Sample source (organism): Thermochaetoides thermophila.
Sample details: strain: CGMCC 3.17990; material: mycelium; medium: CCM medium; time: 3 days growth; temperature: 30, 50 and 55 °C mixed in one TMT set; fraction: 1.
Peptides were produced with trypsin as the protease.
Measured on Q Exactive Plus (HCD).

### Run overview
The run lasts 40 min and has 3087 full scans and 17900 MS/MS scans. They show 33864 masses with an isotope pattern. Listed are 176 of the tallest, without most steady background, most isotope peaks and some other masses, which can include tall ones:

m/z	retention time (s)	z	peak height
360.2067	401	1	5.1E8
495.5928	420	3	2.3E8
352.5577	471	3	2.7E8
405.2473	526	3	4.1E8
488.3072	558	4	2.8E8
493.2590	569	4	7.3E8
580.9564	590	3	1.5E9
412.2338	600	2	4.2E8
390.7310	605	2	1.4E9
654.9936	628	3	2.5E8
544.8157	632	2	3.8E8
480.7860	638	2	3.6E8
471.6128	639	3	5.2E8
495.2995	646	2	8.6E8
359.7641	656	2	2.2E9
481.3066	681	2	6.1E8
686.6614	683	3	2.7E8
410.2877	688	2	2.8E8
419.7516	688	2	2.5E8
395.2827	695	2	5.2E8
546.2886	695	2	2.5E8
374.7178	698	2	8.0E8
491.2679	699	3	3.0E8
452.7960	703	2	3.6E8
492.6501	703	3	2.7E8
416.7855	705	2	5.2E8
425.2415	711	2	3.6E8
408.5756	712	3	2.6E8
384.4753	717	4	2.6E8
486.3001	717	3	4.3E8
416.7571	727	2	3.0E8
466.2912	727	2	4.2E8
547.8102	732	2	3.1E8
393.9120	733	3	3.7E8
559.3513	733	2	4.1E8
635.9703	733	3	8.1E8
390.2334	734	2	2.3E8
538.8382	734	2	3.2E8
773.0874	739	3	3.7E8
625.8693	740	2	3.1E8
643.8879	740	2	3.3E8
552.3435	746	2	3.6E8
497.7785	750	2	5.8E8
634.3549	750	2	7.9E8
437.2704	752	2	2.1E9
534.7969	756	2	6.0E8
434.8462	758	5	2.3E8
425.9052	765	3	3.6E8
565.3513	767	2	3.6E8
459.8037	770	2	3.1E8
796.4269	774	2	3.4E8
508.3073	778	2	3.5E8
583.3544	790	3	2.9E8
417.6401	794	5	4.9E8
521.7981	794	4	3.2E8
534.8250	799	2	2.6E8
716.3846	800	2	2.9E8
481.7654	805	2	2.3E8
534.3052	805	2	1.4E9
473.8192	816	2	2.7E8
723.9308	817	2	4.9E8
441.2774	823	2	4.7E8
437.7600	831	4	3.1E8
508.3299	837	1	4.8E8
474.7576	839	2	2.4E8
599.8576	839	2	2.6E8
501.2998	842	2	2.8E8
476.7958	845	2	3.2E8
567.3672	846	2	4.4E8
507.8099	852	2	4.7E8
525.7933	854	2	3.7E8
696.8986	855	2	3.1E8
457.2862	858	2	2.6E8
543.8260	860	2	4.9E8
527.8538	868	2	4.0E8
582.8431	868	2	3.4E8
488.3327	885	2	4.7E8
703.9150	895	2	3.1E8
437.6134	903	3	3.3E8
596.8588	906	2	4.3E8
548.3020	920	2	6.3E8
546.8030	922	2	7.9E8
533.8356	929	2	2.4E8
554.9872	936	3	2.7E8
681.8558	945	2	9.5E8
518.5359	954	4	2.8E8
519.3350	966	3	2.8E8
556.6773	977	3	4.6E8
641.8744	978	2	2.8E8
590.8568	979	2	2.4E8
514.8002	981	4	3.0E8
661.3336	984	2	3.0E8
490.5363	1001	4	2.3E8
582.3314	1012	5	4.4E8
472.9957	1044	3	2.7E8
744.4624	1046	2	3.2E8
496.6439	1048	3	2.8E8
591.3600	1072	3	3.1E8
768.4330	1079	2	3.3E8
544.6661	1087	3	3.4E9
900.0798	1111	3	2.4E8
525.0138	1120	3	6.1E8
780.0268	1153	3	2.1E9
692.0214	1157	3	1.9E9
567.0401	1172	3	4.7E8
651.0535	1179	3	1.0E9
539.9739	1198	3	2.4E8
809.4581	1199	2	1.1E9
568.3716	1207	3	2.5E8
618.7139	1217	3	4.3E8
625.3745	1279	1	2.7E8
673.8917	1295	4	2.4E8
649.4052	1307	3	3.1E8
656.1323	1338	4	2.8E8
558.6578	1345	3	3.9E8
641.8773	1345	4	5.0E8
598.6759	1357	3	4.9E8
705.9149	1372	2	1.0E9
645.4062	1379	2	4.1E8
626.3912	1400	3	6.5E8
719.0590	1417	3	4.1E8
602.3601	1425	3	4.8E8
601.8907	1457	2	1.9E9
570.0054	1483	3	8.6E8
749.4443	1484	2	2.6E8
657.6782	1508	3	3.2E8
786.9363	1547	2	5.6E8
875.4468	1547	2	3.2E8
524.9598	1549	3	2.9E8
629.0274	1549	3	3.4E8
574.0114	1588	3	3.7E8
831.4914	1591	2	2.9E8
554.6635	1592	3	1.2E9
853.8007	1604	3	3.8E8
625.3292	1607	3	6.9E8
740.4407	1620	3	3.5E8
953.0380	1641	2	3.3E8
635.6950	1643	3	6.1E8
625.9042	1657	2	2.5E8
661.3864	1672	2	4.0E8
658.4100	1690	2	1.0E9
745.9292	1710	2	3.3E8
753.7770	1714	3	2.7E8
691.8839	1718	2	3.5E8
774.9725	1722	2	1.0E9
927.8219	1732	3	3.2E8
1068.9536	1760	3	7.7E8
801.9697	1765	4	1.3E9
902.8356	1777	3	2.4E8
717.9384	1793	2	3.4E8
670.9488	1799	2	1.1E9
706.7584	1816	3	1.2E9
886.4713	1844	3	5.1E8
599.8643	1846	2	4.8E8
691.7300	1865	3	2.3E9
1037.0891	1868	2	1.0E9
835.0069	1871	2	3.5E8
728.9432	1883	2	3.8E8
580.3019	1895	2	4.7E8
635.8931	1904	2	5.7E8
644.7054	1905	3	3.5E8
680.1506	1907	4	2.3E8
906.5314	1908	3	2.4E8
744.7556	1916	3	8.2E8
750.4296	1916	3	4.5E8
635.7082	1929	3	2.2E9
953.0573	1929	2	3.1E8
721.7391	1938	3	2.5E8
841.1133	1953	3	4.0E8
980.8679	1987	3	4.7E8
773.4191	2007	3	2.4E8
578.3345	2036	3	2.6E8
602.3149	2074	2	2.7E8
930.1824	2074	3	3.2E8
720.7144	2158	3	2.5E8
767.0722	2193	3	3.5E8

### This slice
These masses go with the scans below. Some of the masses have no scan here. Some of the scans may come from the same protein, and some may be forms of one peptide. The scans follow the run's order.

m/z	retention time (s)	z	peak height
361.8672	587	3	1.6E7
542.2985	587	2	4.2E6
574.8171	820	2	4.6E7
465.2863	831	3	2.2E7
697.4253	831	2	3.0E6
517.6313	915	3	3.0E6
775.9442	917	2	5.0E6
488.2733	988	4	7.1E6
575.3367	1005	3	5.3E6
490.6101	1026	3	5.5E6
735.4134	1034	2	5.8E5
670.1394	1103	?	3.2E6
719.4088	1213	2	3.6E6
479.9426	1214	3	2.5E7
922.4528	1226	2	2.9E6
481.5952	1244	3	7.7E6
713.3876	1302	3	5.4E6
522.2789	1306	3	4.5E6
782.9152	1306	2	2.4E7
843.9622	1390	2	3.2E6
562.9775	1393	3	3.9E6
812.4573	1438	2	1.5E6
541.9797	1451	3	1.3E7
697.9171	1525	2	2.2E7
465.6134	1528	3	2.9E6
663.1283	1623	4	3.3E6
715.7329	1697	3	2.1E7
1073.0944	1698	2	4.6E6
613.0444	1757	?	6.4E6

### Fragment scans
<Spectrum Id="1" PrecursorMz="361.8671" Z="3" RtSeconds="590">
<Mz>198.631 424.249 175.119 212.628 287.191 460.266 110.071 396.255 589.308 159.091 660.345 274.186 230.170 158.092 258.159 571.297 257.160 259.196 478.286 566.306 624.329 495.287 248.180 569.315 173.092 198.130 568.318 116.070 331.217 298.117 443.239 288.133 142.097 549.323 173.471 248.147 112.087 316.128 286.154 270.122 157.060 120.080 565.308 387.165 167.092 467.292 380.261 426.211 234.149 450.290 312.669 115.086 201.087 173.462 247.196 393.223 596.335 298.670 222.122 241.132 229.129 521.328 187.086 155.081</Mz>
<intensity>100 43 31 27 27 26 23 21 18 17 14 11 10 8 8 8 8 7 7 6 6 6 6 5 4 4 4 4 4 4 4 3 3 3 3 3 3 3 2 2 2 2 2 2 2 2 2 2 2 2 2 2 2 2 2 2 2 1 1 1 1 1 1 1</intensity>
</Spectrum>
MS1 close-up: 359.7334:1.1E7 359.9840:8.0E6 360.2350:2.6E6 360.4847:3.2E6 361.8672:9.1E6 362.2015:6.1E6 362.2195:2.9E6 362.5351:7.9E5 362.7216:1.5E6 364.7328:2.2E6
What each peak is:
424.249,b2
175.119,y1
212.628,b2(2+)
287.191,b1
460.266,y3
110.071,immonium H
396.255,a2
589.308,y4
159.091,immonium W
660.345,y5
274.186,y2
230.170,cleaved tag
158.092,y1-17
571.297,y4-18
257.160,y2-17
259.196,a1
624.329,b4
495.287,b3
173.092,int(AE-28)
298.117,int(EW-18)
443.239,y3-17
288.133,int(EW-28)
248.147,b3(2+)
112.087,immonium R-17
316.128,int(EW)
286.154,y4-18(2+)
387.165,int(AEW)
467.292,a3
312.669,b4(2+)
201.087,int(AE)
596.335,a4
222.122,y3-17(2+)
Candidates:
  [+229.1629]-GHAEWVR - firm

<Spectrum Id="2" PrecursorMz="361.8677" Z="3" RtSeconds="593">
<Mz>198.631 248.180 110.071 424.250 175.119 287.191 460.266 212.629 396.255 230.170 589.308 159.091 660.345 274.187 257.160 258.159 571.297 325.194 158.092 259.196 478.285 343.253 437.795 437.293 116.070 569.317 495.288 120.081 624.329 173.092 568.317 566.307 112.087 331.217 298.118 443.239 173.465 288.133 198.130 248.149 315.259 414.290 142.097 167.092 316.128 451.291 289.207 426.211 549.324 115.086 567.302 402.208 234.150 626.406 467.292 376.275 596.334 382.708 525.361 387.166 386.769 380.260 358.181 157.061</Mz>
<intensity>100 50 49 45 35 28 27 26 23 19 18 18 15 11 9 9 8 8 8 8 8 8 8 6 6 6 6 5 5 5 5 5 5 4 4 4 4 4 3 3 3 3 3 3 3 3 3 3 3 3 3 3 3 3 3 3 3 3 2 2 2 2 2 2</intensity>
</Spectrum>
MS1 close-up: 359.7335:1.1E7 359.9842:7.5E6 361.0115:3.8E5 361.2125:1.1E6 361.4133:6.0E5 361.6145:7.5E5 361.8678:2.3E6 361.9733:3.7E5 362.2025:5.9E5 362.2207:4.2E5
Same precursor as scan 1 and at about the same time. The peaks in common include that scan's b3, b3(2+), b4, y1, y2, y3, y4 and y5.
What each peak is:
110.071,immonium H
424.250,b2
175.119,y1
287.191,b1
460.266,y3
212.629,b2(2+)
396.255,a2
230.170,cleaved tag
589.308,y4
159.091,immonium W
660.345,y5
274.187,y2
257.160,y2-17
571.297,y4-18
158.092,y1-17
259.196,a1
495.288,b3
624.329,b4
112.087,immonium R-17
298.118,int(EW-18)
443.239,y3-17
288.133,int(EW-28)
248.149,b3(2+)
316.128,int(EW)
467.292,a3
596.334,a4
387.166,int(AEW)
Candidates:
  [+229.1629]-GHAEWVR - firm

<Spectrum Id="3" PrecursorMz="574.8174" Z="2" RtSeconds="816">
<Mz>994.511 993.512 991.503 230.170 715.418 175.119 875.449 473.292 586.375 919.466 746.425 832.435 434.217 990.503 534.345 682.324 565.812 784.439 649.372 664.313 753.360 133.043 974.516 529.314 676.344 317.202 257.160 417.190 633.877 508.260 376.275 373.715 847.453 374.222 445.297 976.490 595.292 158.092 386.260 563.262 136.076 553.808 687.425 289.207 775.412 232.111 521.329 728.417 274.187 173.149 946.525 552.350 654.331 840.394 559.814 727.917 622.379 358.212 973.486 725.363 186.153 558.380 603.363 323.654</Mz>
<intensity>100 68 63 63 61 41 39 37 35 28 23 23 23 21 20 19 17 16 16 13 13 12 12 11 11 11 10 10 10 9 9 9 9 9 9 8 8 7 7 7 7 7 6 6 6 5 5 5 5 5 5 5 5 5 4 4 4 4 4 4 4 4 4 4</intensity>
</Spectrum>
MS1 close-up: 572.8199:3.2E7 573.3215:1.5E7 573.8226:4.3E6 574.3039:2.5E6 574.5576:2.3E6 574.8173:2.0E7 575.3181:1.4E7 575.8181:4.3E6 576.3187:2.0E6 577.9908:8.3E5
What each peak is:
230.170,cleaved tag
715.418,b5
175.119,y1
875.449,b6
473.292,b3
586.375,b4
832.435,y7
434.217,y3
565.812,prec-18(2+)
133.043,immonium C(cam)
974.516,b7
676.344,y5
317.202,b1
257.160,y2-17
417.190,y3-17
847.453,a6
374.222,b2
445.297,a3
158.092,y1-17
563.262,y4
687.425,a5
289.207,a1
775.412,y6
274.187,y2
946.525,a7
558.380,a4
Candidates:
  [+229.1629]-SGVIEC[+57.0215]VR - firm

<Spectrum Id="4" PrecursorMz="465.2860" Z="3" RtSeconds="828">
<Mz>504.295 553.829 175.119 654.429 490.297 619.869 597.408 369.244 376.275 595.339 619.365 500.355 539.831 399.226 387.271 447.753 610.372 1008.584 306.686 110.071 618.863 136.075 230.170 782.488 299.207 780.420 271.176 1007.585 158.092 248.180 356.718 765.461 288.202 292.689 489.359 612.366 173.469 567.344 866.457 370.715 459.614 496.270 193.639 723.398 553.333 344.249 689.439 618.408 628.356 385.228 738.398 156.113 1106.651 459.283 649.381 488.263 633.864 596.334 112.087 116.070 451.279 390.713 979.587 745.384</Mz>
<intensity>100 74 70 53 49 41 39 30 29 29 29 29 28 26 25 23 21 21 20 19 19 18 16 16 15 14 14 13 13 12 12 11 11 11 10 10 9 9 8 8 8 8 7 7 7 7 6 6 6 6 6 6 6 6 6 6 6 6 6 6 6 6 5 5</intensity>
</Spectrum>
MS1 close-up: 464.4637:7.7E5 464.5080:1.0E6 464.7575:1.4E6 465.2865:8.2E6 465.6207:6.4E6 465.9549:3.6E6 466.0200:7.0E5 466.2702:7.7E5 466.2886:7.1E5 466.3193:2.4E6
What each peak is:
504.295,b7(2+)
553.829,b8(2+)
175.119,y1
654.429,y6
597.408,y5
595.339,b3-17
500.355,y4
399.226,b5(2+)
387.271,y3
447.753,b6(2+)
610.372,b9(2+)
1008.584,y9
306.686,b3(2+)
230.170,cleaved tag
782.488,y7
299.207,y5(2+)
780.420,b5-17
271.176,y2-17
1007.585,b7
158.092,y1-17
765.461,y7-17
288.202,y2
612.366,b3
370.715,b4(2+)
459.614,prec-17(3+)
193.639,b1(2+)
723.398,b4-17
1106.651,b8
459.283,prec-18(3+)
112.087,immonium R-17
390.713,b5-17(2+)
979.587,a7
Candidates:
  [+229.1629]-RPEQGPLVLR - firm

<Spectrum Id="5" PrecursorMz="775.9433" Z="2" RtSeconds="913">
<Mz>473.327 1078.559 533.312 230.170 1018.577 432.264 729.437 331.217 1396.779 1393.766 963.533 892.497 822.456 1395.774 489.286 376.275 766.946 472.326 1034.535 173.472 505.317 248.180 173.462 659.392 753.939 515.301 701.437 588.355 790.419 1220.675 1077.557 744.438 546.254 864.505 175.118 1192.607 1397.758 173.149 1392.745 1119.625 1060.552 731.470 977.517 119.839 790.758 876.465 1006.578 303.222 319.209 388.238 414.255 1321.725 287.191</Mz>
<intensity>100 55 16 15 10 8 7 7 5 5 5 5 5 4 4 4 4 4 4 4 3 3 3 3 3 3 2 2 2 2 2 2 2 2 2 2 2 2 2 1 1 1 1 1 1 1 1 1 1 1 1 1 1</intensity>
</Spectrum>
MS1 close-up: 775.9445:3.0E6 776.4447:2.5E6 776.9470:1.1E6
What each peak is:
473.327,y2
1078.559,b8
533.312,b3
230.170,cleaved tag
1018.577,y7
432.264,b2
729.437,b5
331.217,b1
963.533,b7
892.497,b6
822.456,y5
376.275,y1
505.317,a3
659.392,y4
515.301,b3-18
701.437,a5
588.355,y3
1220.675,y9
546.254,int(PVYAD)
864.505,a6
1119.625,y8
1060.552,b8-18
303.222,a1
414.255,b2-18
Candidates:
  [+229.1629]-TTTPVYADPK[+229.1629] - firm

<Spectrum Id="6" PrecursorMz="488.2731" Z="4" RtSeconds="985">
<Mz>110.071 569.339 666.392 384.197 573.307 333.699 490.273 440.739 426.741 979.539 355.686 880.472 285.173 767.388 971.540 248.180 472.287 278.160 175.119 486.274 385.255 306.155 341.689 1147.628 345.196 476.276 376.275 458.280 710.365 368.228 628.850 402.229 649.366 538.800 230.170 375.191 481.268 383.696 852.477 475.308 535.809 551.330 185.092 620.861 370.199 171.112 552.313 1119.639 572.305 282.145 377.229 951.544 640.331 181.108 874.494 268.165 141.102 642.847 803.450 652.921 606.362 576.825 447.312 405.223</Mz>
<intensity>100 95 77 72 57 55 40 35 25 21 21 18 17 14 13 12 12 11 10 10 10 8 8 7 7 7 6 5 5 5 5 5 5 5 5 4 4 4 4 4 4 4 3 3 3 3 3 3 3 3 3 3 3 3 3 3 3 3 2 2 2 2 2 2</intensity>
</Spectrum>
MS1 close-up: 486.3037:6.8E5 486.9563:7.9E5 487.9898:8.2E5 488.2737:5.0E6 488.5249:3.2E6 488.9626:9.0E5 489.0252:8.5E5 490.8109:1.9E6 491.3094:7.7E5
What each peak is:
110.071,immonium H
569.339,y5
666.392,y6
384.197,b5(2+)
573.307,b3
333.699,y6(2+)
490.273,b7(2+)
440.739,b6(2+)
979.539,b7
355.686,b4(2+)
880.472,b6
285.173,y5(2+)
767.388,b5
971.540,y9
472.287,y4
175.119,y1
486.274,y9(2+)
385.255,y3
306.155,int(PAH)
1147.628,b9
345.196,b1
458.280,b2
710.365,b4
368.228,y3-17
402.229,y7(2+)
649.366,y6-17
538.800,b8(2+)
230.170,cleaved tag
375.191,b5-18(2+)
481.268,b7-18(2+)
852.477,a6
535.809,y10(2+)
551.330,y5-18
185.092,int(PS)
620.861,y12(2+)
171.112,int(GI)
552.313,y5-17
1119.639,a9
282.145,int(PPS)
951.544,a7
874.494,y8
268.165,int(VPA)
642.847,b10(2+)
803.450,y7
405.223,int(VPAH)
Candidates:
  [+229.1629]-DIDHGIVPAHPPSPLR - firm

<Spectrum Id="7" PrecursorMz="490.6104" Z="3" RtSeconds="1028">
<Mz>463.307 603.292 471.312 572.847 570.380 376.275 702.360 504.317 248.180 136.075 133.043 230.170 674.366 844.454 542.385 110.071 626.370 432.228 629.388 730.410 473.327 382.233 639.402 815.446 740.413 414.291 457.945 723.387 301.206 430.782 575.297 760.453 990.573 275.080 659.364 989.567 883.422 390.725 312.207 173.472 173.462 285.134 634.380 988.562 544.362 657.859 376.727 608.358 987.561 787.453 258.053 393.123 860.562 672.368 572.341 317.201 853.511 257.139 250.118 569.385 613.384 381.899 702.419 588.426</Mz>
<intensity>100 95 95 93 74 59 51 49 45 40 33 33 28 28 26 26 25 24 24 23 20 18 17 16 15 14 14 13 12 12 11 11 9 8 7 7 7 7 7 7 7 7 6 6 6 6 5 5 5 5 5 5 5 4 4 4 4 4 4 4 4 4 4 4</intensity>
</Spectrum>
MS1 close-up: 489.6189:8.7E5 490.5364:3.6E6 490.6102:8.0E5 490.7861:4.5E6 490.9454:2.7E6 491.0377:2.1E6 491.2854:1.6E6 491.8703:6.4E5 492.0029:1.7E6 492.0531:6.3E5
What each peak is:
463.307,y2
471.312,b3
570.380,b4
376.275,y1
136.075,immonium Y
133.043,immonium C(cam)
230.170,cleaved tag
844.454,b6
542.385,a4
626.370,y3
730.410,b5
740.413,y4
414.291,b2
723.387,y4-17
301.206,b1
883.422,y5-17
608.358,y3-18
702.419,a5
Candidates:
  [+229.1629]-AIGVC[+57.0215]NYSK[+229.1629] - firm

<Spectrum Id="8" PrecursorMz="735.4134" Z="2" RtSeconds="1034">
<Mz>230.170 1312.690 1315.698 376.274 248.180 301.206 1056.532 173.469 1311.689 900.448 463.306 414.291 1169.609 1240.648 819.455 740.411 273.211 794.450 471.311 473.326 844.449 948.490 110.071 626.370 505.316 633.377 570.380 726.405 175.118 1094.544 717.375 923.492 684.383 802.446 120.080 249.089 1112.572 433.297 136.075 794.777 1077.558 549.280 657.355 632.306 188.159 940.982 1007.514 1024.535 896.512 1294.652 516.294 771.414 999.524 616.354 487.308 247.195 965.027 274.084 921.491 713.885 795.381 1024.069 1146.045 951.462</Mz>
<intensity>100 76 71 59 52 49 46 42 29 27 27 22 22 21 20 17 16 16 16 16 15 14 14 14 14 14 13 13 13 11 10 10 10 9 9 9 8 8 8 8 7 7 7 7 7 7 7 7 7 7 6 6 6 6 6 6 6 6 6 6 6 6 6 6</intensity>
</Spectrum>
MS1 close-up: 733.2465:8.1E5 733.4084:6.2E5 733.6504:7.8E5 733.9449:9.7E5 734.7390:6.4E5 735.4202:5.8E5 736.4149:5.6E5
The same neutral mass as scan 7, at another charge and at about the same time. Shared peaks include scan 7's b2, b3, b4, b6, y1, y2, y3 and y4.
What each peak is:
230.170,cleaved tag
376.274,y1
301.206,b1
1056.532,y7
900.448,y5
463.306,y2
414.291,b2
1169.609,y8
740.411,y4
273.211,a1
471.311,b3
844.449,b6
626.370,y3
570.380,b4
726.405,prec-18(2+)
1094.544,b8
136.075,immonium Y
1007.514,b7
Candidates:
  [+229.1629]-AIGVC[+57.0215]NYSK[+229.1629] - firm

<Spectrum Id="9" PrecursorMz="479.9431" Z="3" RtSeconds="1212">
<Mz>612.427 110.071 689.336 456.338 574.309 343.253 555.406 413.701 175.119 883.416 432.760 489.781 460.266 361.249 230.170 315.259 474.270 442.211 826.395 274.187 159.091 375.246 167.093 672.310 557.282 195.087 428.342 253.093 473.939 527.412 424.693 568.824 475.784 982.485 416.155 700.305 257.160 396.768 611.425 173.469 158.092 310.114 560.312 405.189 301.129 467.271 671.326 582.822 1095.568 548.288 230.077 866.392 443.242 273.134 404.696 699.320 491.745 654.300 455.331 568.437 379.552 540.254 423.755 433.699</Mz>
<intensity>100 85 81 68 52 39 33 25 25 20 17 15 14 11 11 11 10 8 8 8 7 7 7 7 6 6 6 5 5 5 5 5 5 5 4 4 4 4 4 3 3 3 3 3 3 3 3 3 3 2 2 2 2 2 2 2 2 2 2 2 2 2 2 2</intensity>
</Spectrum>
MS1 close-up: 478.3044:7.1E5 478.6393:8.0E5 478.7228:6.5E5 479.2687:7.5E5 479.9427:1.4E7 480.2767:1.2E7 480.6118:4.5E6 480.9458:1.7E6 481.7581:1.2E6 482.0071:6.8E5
What each peak is:
612.427,b4
110.071,immonium H
689.336,y5
456.338,b2
574.309,y4
343.253,b1
555.406,b3
413.701,y6(2+)
175.119,y1
883.416,y7
432.760,b6(2+)
489.781,b7(2+)
460.266,y3
230.170,cleaved tag
315.259,a1
474.270,prec-17(3+)
442.211,y7(2+)
826.395,y6
274.187,y2
159.091,immonium W
375.246,b5(2+)
167.093,int(GH-28)
672.310,y5-17
557.282,y4-17
195.087,int(GH)
428.342,a2
253.093,int(HD)
473.939,prec-18(3+)
527.412,a3
982.485,y8
416.155,int(DNW)
257.160,y2-17
158.092,y1-17
310.114,int(GHD)
405.189,y6-17(2+)
301.129,int(NW)
671.326,y5-18
582.822,b8(2+)
1095.568,y9
548.288,y9(2+)
230.077,int(DN)
866.392,y7-17
443.242,y3-17
273.134,int(NW-28)
404.696,y6-18(2+)
491.745,y8(2+)
423.755,b6-18(2+)
433.699,y7-17(2+)
Candidates:
  [+229.1629]-ILVGHDNWVR - firm

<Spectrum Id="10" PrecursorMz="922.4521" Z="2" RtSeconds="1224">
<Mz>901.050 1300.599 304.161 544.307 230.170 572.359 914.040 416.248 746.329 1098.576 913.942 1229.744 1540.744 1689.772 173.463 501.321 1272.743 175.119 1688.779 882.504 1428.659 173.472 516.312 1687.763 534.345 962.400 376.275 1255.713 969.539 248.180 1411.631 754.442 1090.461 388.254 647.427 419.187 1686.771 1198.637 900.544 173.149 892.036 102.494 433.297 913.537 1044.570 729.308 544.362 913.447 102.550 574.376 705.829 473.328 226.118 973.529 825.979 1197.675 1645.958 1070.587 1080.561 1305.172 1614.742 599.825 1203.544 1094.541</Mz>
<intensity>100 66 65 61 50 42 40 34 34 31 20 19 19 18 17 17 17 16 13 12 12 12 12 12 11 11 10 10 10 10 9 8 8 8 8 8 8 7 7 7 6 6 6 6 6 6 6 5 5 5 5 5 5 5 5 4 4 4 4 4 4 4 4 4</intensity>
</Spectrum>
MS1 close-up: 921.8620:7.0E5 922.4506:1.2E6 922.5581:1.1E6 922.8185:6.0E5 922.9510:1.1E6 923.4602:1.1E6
What each peak is:
1300.599,y11
304.161,y2
544.307,b2
230.170,cleaved tag
416.248,b1
746.329,y6
1098.576,b7
913.942,prec-17(2+)
1540.744,b11
175.119,y1
882.504,b5
1428.659,y12
516.312,a2
962.400,y8
969.539,b6
1411.631,y12-17
754.442,b4
1090.461,y9
388.254,a1
419.187,y3
729.308,y6-17
913.447,prec-18(2+)
705.829,y12-18(2+)
226.118,int(QP)
1070.587,a7
1080.561,b7-18
1203.544,y10
Candidates:
  [+229.1629]-WQPLQSEPTEDER - firm

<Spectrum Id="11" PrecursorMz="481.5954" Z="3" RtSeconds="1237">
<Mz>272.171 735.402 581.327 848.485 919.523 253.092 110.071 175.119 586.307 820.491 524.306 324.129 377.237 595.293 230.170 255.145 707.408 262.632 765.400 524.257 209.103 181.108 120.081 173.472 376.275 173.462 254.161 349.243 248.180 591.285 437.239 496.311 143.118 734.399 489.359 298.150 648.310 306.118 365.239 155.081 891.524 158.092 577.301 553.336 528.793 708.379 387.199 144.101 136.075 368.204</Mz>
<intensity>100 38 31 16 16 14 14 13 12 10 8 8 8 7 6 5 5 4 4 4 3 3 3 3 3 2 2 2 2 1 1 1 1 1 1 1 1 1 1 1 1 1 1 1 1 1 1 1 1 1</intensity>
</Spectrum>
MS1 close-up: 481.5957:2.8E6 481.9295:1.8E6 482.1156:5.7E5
What each peak is:
272.171,y2
735.402,b5
581.327,b3
848.485,b6
919.523,b7
253.092,int(HD)
110.071,immonium H
175.119,y1
586.307,b9(2+)
820.491,a6
524.306,b2
324.129,int(AHD)
377.237,b1
595.293,y5
230.170,cleaved tag
255.145,y2-17
707.408,a5
262.632,y4(2+)
765.400,y7
524.257,y4
209.103,int(AH)
181.108,int(AH-28)
120.081,immonium F
254.161,y2-18
349.243,a1
591.285,int(PGLAHD)
496.311,a2
298.150,y5(2+)
155.081,int(GP)
891.524,a7
158.092,y1-17
577.301,b9-18(2+)
553.336,a3
528.793,b8(2+)
708.379,y6
387.199,y3
Candidates:
  [+229.1629]-FFGPGLAHDPR - firm

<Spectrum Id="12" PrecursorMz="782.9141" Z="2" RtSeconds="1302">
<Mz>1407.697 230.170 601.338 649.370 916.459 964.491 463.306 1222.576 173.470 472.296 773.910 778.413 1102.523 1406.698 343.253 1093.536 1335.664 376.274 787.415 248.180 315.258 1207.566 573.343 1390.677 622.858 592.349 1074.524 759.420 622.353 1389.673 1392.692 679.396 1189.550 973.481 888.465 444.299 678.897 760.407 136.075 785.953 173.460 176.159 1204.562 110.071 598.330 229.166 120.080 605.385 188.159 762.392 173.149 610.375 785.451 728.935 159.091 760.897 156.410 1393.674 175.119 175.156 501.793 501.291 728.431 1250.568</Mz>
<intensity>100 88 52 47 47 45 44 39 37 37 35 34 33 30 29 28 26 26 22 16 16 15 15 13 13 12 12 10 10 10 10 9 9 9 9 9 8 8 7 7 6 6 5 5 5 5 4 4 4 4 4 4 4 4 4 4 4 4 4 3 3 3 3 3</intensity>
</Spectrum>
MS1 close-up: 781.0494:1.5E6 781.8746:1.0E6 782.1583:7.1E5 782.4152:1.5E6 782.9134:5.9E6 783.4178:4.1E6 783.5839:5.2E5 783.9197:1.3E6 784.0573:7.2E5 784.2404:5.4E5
What each peak is:
230.170,cleaved tag
601.338,b3
649.370,y4
916.459,b5
964.491,y6
463.306,y2
1222.576,y8
472.296,b2
773.910,prec-18(2+)
778.413,y5
1102.523,b7
343.253,b1
1093.536,y7
376.274,y1
787.415,b4
315.258,a1
573.343,a3
592.349,y3
1074.524,a7
759.420,a4
1189.550,b8
973.481,b6
888.465,a5
444.299,a2
760.407,y5-18
1204.562,y8-18
159.091,immonium W
Candidates:
  [+229.1629]-LEEWEGESK[+229.1629] - firm

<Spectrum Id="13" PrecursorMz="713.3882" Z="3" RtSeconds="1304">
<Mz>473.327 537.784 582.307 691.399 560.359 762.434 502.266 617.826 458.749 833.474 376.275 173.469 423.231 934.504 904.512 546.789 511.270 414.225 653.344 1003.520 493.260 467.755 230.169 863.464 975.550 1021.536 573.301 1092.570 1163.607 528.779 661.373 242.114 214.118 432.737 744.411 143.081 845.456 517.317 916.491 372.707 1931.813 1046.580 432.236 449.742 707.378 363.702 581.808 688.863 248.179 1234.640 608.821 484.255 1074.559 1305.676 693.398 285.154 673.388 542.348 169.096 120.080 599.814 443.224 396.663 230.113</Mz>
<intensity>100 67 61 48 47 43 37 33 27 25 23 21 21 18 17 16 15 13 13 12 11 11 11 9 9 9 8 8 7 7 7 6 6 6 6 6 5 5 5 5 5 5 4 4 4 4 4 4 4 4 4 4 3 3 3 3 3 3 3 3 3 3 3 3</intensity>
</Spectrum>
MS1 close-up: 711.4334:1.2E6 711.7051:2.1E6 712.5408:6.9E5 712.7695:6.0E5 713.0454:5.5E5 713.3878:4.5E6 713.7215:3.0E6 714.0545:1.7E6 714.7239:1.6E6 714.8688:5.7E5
What each peak is: -
Candidates: none found

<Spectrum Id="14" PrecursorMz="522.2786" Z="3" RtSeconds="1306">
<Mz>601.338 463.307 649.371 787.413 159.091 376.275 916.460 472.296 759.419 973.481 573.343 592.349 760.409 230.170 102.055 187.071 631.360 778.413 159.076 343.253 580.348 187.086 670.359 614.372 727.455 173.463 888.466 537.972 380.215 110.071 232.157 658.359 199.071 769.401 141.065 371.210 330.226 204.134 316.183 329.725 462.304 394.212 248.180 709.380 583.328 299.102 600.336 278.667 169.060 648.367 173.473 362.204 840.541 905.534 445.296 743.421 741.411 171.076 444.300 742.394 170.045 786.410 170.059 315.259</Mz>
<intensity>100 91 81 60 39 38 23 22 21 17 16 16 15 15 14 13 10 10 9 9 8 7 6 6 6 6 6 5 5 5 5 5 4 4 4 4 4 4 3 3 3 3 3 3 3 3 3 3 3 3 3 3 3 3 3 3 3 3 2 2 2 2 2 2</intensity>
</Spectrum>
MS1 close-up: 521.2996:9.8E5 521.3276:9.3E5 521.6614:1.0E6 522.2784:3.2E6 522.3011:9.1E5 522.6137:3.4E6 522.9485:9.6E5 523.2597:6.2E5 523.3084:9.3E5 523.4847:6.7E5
Same neutral mass as scan 12, at another charge and at about the same time. Shared peaks include scan 12's b4, b5, b6, y1, y2, y3, y4 and y5.
What each peak is:
601.338,b3
463.307,y2
649.371,y4
787.413,b4
159.091,immonium W
376.275,y1
916.460,b5
472.296,b2
759.419,a4
973.481,b6
573.343,a3
592.349,y3
760.409,y5-18
230.170,cleaved tag
102.055,immonium E
187.071,int(EG)
631.360,y4-18
778.413,y5
159.076,int(EG-28)
343.253,b1
888.466,a5
232.157,y2(2+)
769.401,b4-18
316.183,y4-18(2+)
583.328,b3-18
169.060,int(EG-18)
445.296,y2-18
444.300,a2
315.259,a1
Candidates:
  [+229.1629]-LEEWEGESK[+229.1629] - firm

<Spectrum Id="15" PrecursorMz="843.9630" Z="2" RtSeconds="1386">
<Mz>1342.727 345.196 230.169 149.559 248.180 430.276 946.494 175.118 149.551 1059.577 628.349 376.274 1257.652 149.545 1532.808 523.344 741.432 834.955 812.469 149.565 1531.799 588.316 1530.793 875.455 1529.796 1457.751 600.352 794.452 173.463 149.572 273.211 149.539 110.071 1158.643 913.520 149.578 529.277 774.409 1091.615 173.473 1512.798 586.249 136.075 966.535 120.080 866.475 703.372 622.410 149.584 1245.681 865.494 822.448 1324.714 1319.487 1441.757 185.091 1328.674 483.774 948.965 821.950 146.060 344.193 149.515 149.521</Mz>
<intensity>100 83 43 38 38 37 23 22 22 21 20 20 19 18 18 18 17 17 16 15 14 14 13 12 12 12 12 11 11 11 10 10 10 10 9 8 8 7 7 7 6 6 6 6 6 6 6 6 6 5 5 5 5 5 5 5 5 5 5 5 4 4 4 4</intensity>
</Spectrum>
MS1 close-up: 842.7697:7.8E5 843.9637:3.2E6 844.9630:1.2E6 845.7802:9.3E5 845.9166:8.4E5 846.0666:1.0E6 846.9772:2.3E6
What each peak is:
1342.727,y14
345.196,b1
230.169,cleaved tag
430.276,y4
946.494,y10
175.118,y1
1059.577,y11
628.349,b4
1257.652,b11
741.432,b5
834.955,prec-18(2+)
812.469,b6
875.455,y9
600.352,a4
794.452,b6-18
1158.643,y12
913.520,b7
529.277,b3
774.409,y8
1512.798,b14
966.535,b8-18
703.372,y7
1245.681,y13
1324.714,y14-18
1441.757,b13
185.091,int(PS)
1328.674,b12
Candidates:
  [+229.1629]-DPSVLATAGTDALAR - firm

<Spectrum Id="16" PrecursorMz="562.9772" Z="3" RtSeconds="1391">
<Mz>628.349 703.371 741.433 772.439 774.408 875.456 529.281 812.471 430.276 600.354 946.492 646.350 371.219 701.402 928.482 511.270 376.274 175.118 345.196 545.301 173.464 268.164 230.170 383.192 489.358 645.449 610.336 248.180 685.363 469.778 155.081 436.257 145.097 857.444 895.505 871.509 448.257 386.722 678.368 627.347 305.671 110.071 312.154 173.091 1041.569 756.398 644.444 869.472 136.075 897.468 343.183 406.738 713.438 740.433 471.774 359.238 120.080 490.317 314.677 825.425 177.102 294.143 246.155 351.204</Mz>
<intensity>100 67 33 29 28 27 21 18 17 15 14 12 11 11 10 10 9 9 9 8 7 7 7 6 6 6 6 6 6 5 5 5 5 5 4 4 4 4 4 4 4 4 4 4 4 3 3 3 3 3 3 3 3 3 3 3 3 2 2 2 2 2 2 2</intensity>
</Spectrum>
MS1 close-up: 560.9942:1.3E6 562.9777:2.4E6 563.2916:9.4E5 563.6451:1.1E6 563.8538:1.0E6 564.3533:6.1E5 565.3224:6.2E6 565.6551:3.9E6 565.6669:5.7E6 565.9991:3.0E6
The same neutral mass as scan 15, in a different charge state and at about the same time. The peaks in common include scan 15's b5, b6, y1, y4, y7, y8, y9 and y10.
What each peak is:
628.349,b4
703.371,y7
741.433,b5
774.408,y8
875.456,y9
529.281,b3
812.471,b6
430.276,y4
600.354,a4
946.492,y10
646.350,y6
928.482,y10-18
511.270,b3-18
175.118,y1
345.196,b1
545.301,y5
230.170,cleaved tag
610.336,b4-18
685.363,y7-18
155.081,int(AT-18)
145.097,int(AT-28)
857.444,y9-18
895.505,b7-18
173.091,int(AT)
1041.569,b9
756.398,y8-18
343.183,y7-18(2+)
713.438,a5
359.238,y3
314.677,y6-18(2+)
246.155,y2
Candidates:
  [+229.1629]-DPSVLATAGTDALAR - firm

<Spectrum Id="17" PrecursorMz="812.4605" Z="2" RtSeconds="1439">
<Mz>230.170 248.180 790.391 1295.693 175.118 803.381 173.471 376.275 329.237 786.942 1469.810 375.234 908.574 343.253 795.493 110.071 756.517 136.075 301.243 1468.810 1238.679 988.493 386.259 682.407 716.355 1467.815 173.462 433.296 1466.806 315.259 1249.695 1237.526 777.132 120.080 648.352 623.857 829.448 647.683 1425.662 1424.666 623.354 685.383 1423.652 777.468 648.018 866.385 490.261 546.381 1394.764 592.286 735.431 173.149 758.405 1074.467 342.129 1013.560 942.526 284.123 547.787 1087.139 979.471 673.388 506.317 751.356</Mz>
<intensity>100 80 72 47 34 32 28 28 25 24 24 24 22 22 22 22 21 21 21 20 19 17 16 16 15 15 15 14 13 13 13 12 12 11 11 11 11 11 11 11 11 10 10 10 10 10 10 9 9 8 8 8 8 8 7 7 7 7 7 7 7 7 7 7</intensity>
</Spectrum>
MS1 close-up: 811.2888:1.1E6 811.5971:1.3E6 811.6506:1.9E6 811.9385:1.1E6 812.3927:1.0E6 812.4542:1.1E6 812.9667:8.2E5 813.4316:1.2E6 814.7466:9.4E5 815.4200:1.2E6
What each peak is:
230.170,cleaved tag
1295.693,y13
175.118,y1
329.237,b1
375.234,y3
908.574,b8
795.493,b7
301.243,a1
1238.679,y12
386.259,b2
682.407,b6
716.355,y6
1249.695,b11
648.352,y13(2+)
490.261,y4
342.129,int(PED)
1013.560,y9
942.526,y8
Candidates:
  [+229.1629]-VGPGAALLPEDVTR - good

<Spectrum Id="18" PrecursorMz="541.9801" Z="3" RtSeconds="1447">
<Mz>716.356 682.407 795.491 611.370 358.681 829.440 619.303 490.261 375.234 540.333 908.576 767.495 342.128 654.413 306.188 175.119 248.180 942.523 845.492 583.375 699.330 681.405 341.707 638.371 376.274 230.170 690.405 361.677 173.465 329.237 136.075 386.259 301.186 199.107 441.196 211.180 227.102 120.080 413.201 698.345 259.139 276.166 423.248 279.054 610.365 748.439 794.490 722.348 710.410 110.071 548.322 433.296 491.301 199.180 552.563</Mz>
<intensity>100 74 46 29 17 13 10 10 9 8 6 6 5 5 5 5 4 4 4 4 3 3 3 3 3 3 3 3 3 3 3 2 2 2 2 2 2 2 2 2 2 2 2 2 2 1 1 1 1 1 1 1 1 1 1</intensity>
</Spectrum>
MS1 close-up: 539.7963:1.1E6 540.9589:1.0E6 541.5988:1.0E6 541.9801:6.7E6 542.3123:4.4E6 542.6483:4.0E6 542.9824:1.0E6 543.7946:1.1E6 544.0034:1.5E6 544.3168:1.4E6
The same neutral mass as scan 17, at another charge and at about the same time. Recurring here: scan 17's b6, b7, b8, y1, y3, y4, y6 and y8.
What each peak is:
716.356,y6
682.407,b6
795.491,b7
611.370,b5
358.681,y6(2+)
829.440,y7
619.303,y5
490.261,y4
375.234,y3
540.333,b4
908.576,b8
767.495,a7
342.128,int(PED)
654.413,a6
175.119,y1
942.523,y8
583.375,a5
699.330,y6-17
230.170,cleaved tag
329.237,b1
386.259,b2
199.107,int(PE-28)
441.196,int(PEDV)
227.102,int(PE)
698.345,y6-18
259.139,y2-17
276.166,y2
Candidates:
  [+229.1629]-VGPGAALLPEDVTR - firm

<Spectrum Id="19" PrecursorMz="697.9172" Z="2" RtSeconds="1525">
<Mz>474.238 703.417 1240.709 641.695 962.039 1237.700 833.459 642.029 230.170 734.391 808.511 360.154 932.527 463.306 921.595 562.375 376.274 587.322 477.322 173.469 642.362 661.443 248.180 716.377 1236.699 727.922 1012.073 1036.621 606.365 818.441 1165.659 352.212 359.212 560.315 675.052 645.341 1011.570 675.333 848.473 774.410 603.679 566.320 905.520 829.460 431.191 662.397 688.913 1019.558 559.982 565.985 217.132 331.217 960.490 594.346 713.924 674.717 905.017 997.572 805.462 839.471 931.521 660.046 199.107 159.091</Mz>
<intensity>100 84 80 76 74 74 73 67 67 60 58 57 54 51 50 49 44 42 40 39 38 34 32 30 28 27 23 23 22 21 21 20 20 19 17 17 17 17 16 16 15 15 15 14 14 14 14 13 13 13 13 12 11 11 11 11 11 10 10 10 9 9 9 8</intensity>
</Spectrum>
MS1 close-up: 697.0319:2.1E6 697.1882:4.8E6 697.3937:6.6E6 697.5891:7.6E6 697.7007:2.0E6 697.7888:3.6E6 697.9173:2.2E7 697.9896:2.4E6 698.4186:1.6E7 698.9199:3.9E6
What each peak is:
474.238,b2
833.459,b5
230.170,cleaved tag
734.391,b4
808.511,y5
932.527,b6
463.306,y2
921.595,y6
562.375,y3
376.274,y1
587.322,b3
661.443,y4
716.377,b4-18
1036.621,y7
359.212,b1
688.913,prec-18(2+)
1019.558,b7
331.217,a1
805.462,a5
Candidates:
  [+229.1629]-EDIFVVSK[+229.1629] - firm

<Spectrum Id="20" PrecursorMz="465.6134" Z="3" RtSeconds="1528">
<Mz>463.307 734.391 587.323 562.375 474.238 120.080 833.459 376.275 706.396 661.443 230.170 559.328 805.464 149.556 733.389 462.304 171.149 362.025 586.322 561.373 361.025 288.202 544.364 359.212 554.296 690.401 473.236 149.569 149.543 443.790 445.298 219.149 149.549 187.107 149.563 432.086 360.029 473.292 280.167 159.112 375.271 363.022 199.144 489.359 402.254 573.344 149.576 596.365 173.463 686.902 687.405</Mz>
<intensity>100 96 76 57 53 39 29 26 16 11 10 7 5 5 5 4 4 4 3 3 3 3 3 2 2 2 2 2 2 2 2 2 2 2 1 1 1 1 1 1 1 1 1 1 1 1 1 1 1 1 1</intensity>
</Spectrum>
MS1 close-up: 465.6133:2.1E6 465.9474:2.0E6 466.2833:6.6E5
Same neutral mass as scan 19, at another charge and at about the same time. Shared peaks include scan 19's b2, b3, b4, b5, y1, y2, y3 and y4.
What each peak is:
463.307,y2
734.391,b4
587.323,b3
562.375,y3
474.238,b2
120.080,immonium F
833.459,b5
376.275,y1
706.396,a4
661.443,y4
230.170,cleaved tag
559.328,a3
805.464,a5
171.149,int(VV-28)
544.364,y3-18
359.212,b1
445.298,y2-18
187.107,int(VS)
159.112,int(VS-28)
199.144,int(VV)
Candidates:
  [+229.1629]-EDIFVVSK[+229.1629] - firm

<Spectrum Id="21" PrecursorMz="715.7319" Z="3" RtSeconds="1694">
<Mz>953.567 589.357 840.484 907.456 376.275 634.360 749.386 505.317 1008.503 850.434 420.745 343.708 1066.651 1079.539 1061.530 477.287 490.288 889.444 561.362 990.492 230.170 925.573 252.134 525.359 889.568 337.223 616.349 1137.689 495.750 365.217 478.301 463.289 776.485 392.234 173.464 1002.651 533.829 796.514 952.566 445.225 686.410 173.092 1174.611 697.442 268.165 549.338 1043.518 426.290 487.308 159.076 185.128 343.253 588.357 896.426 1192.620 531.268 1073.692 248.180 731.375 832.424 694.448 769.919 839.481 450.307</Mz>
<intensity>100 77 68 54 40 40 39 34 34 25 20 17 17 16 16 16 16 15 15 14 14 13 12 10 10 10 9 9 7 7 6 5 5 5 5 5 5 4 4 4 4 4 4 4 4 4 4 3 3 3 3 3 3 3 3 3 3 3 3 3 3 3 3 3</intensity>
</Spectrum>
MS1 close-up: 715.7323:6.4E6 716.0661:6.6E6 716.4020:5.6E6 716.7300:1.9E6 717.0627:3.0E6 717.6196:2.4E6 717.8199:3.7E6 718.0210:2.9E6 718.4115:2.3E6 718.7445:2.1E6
What each peak is:
953.567,b7
589.357,b3
840.484,b6
907.456,y6
376.275,y1
634.360,y3
749.386,y4
505.317,y2
1008.503,y7
850.434,y5
1066.651,b8
1079.539,y8
1061.530,y8-18
490.288,b2
889.444,y6-18
561.362,a3
990.492,y7-18
230.170,cleaved tag
925.573,a7
252.134,int(PPG)
525.359,b3-64
889.568,b7-64
616.349,y3-18
1137.689,b9
495.750,y7-18(2+)
365.217,int(PPGL)
478.301,int(PPGLL)
776.485,b6-64
1002.651,b8-64
445.225,y6-18(2+)
686.410,b4
173.092,int(AT)
1174.611,y9-18
268.165,int(PGL)
549.338,int(PPGLLA)
426.290,b2-64
487.308,y2-18
159.076,int(TG)
185.128,int(LA)
343.253,b1
1192.620,y9
531.268,y8-18(2+)
1073.692,b9-64
731.375,y4-18
832.424,y5-18
769.919,y13-18(2+)
Candidates:
  [+229.1629]-LM[+15.9949]VPPGLLATGTDEEK[+229.1629] - firm

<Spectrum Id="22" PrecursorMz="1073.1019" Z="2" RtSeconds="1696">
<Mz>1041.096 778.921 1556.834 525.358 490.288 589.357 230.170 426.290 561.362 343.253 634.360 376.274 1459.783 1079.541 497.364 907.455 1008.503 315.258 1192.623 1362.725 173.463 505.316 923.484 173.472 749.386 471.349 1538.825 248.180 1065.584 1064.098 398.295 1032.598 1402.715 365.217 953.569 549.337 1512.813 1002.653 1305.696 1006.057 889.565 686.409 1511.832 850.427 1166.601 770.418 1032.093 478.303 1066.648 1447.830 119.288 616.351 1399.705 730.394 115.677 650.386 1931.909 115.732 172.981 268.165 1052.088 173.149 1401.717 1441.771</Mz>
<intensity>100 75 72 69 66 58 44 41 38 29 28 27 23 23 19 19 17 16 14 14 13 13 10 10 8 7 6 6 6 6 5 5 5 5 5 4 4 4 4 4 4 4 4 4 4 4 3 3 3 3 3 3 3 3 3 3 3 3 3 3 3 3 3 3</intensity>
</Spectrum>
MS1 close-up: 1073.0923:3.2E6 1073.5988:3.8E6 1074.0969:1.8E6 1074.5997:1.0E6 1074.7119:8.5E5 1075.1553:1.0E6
Same neutral mass as scan 21, in a different charge state and at about the same time. Shared peaks include scan 21's y2, y3, y4, y5, y6, y7, y8 and y9.
What each peak is:
1041.096,prec-64(2+)
778.921,y13(2+)
1556.834,y13
525.358,b3-64
490.288,b2
589.357,b3
230.170,cleaved tag
426.290,b2-64
561.362,a3
343.253,b1
634.360,y3
376.274,y1
1459.783,y12
1079.541,y8
907.455,y6
1008.503,y7
315.258,a1
1192.623,y9
1362.725,y11
505.316,y2
749.386,y4
1538.825,y13-18
1064.098,prec-18(2+)
365.217,int(PPGL)
953.569,b7
549.337,int(PPGLLA)
1002.653,b8-64
1305.696,y10
889.565,b7-64
686.409,b4
1511.832,b13
850.427,y5
478.303,int(PPGLL)
1066.648,b8
1447.830,b13-64
616.351,y3-18
730.394,y12(2+)
268.165,int(PGL)
1441.771,y12-18
Candidates:
  [+229.1629]-LM[+15.9949]VPPGLLATGTDEEK[+229.1629] - good

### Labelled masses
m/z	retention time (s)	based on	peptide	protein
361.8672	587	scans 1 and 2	[+229.1629]-GHAEWVR	PAC1
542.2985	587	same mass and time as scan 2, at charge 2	[+229.1629]-GHAEWVR	PAC1
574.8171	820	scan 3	[+229.1629]-SGVIEC[+57.0215]VR	Putative curved DNA-binding protein (G0S4S7)
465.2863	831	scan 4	[+229.1629]-RPEQGPLVLR	DUF8035 domain-containing protein (G0S1R6)
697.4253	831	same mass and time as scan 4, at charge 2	[+229.1629]-RPEQGPLVLR	DUF8035 domain-containing protein (G0S1R6)
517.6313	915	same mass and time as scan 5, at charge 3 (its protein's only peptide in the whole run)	[+229.1629]-TTTPVYADPK[+229.1629]	U3 small nucleolar RNA-associated protein 13 C-terminal domain-containing protein (G0SG95) (rests on one peptide)
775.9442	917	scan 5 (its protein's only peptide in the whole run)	[+229.1629]-TTTPVYADPK[+229.1629]	U3 small nucleolar RNA-associated protein 13 C-terminal domain-containing protein (G0SG95) (rests on one peptide)
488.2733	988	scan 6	[+229.1629]-DIDHGIVPAHPPSPLR	DUF8035 domain-containing protein (G0S1R6)
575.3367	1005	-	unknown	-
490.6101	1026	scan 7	[+229.1629]-AIGVC[+57.0215]NYSK[+229.1629]	Reductase-like protein (G0S0W6)
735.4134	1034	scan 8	[+229.1629]-AIGVC[+57.0215]NYSK[+229.1629]	Reductase-like protein (G0S0W6)
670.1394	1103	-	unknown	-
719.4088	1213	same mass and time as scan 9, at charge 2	[+229.1629]-ILVGHDNWVR	PAC1
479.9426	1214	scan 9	[+229.1629]-ILVGHDNWVR	PAC1
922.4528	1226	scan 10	[+229.1629]-WQPLQSEPTEDER	WD40 repeat-containing protein (G0RXW4)
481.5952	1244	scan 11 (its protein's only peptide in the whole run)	[+229.1629]-FFGPGLAHDPR	Zn(2)-C6 fungal-type domain-containing protein (G0S4M6) (rests on one peptide)
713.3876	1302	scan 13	unknown	-
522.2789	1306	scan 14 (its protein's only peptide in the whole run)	[+229.1629]-LEEWEGESK[+229.1629]	Ankyrin-repeat containing protein (G0S782) (rests on one peptide)
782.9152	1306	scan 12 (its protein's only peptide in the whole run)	[+229.1629]-LEEWEGESK[+229.1629]	Ankyrin-repeat containing protein (G0S782) (rests on one peptide)
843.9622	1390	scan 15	[+229.1629]-DPSVLATAGTDALAR	WD40 repeat-containing protein (G0RXW4)
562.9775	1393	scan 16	[+229.1629]-DPSVLATAGTDALAR	WD40 repeat-containing protein (G0RXW4)
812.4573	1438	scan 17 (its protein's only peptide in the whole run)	[+229.1629]-VGPGAALLPEDVTR	Ribosomal protein/NADH dehydrogenase domain-containing protein (G0S040) (rests on one peptide)
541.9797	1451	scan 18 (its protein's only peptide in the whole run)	[+229.1629]-VGPGAALLPEDVTR	Ribosomal protein/NADH dehydrogenase domain-containing protein (G0S040) (rests on one peptide)
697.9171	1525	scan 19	[+229.1629]-EDIFVVSK[+229.1629]	Reductase-like protein (G0S0W6)
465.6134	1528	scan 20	[+229.1629]-EDIFVVSK[+229.1629]	Reductase-like protein (G0S0W6)
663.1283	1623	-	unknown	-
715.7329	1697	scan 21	[+229.1629]-LM[+15.9949]VPPGLLATGTDEEK[+229.1629]	Putative curved DNA-binding protein (G0S4S7)
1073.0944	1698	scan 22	[+229.1629]-LM[+15.9949]VPPGLLATGTDEEK[+229.1629]	Putative curved DNA-binding protein (G0S4S7)
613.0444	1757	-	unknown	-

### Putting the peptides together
- Scans 1, 2 and 9: 2 peptides of Nuclear distribution protein PAC1 (PAC1, G0S3A8, Chaetomium thermophilum). These scans cover residues 247-253 and 350-359 of its 462 residues.
- Scans 3, 21 and 22: 2 peptides of Putative curved DNA-binding protein (CTHT_0023380, G0S4S7, Chaetomium thermophilum). These scans cover residues 159-174 and 309-316 of its 415 residues.
- Scans 4 and 6: 2 peptides of DUF8035 domain-containing protein (CTHT_0014550, G0S1R6, Chaetomium thermophilum). These scans cover residues 49-58 and 180-195 of its 562 residues.
- Scans 7, 8, 19 and 20: 2 peptides of Reductase-like protein (CTHT_0011490, G0S0W6, Chaetomium thermophilum). These scans cover residues 72-79 and 158-166 of its 310 residues.
- Scans 10, 15 and 16: 2 peptides of WD40 repeat-containing protein (CTHT_0004520, G0RXW4, Chaetomium thermophilum). These scans cover residues 332-346 and 581-593 of its 708 residues.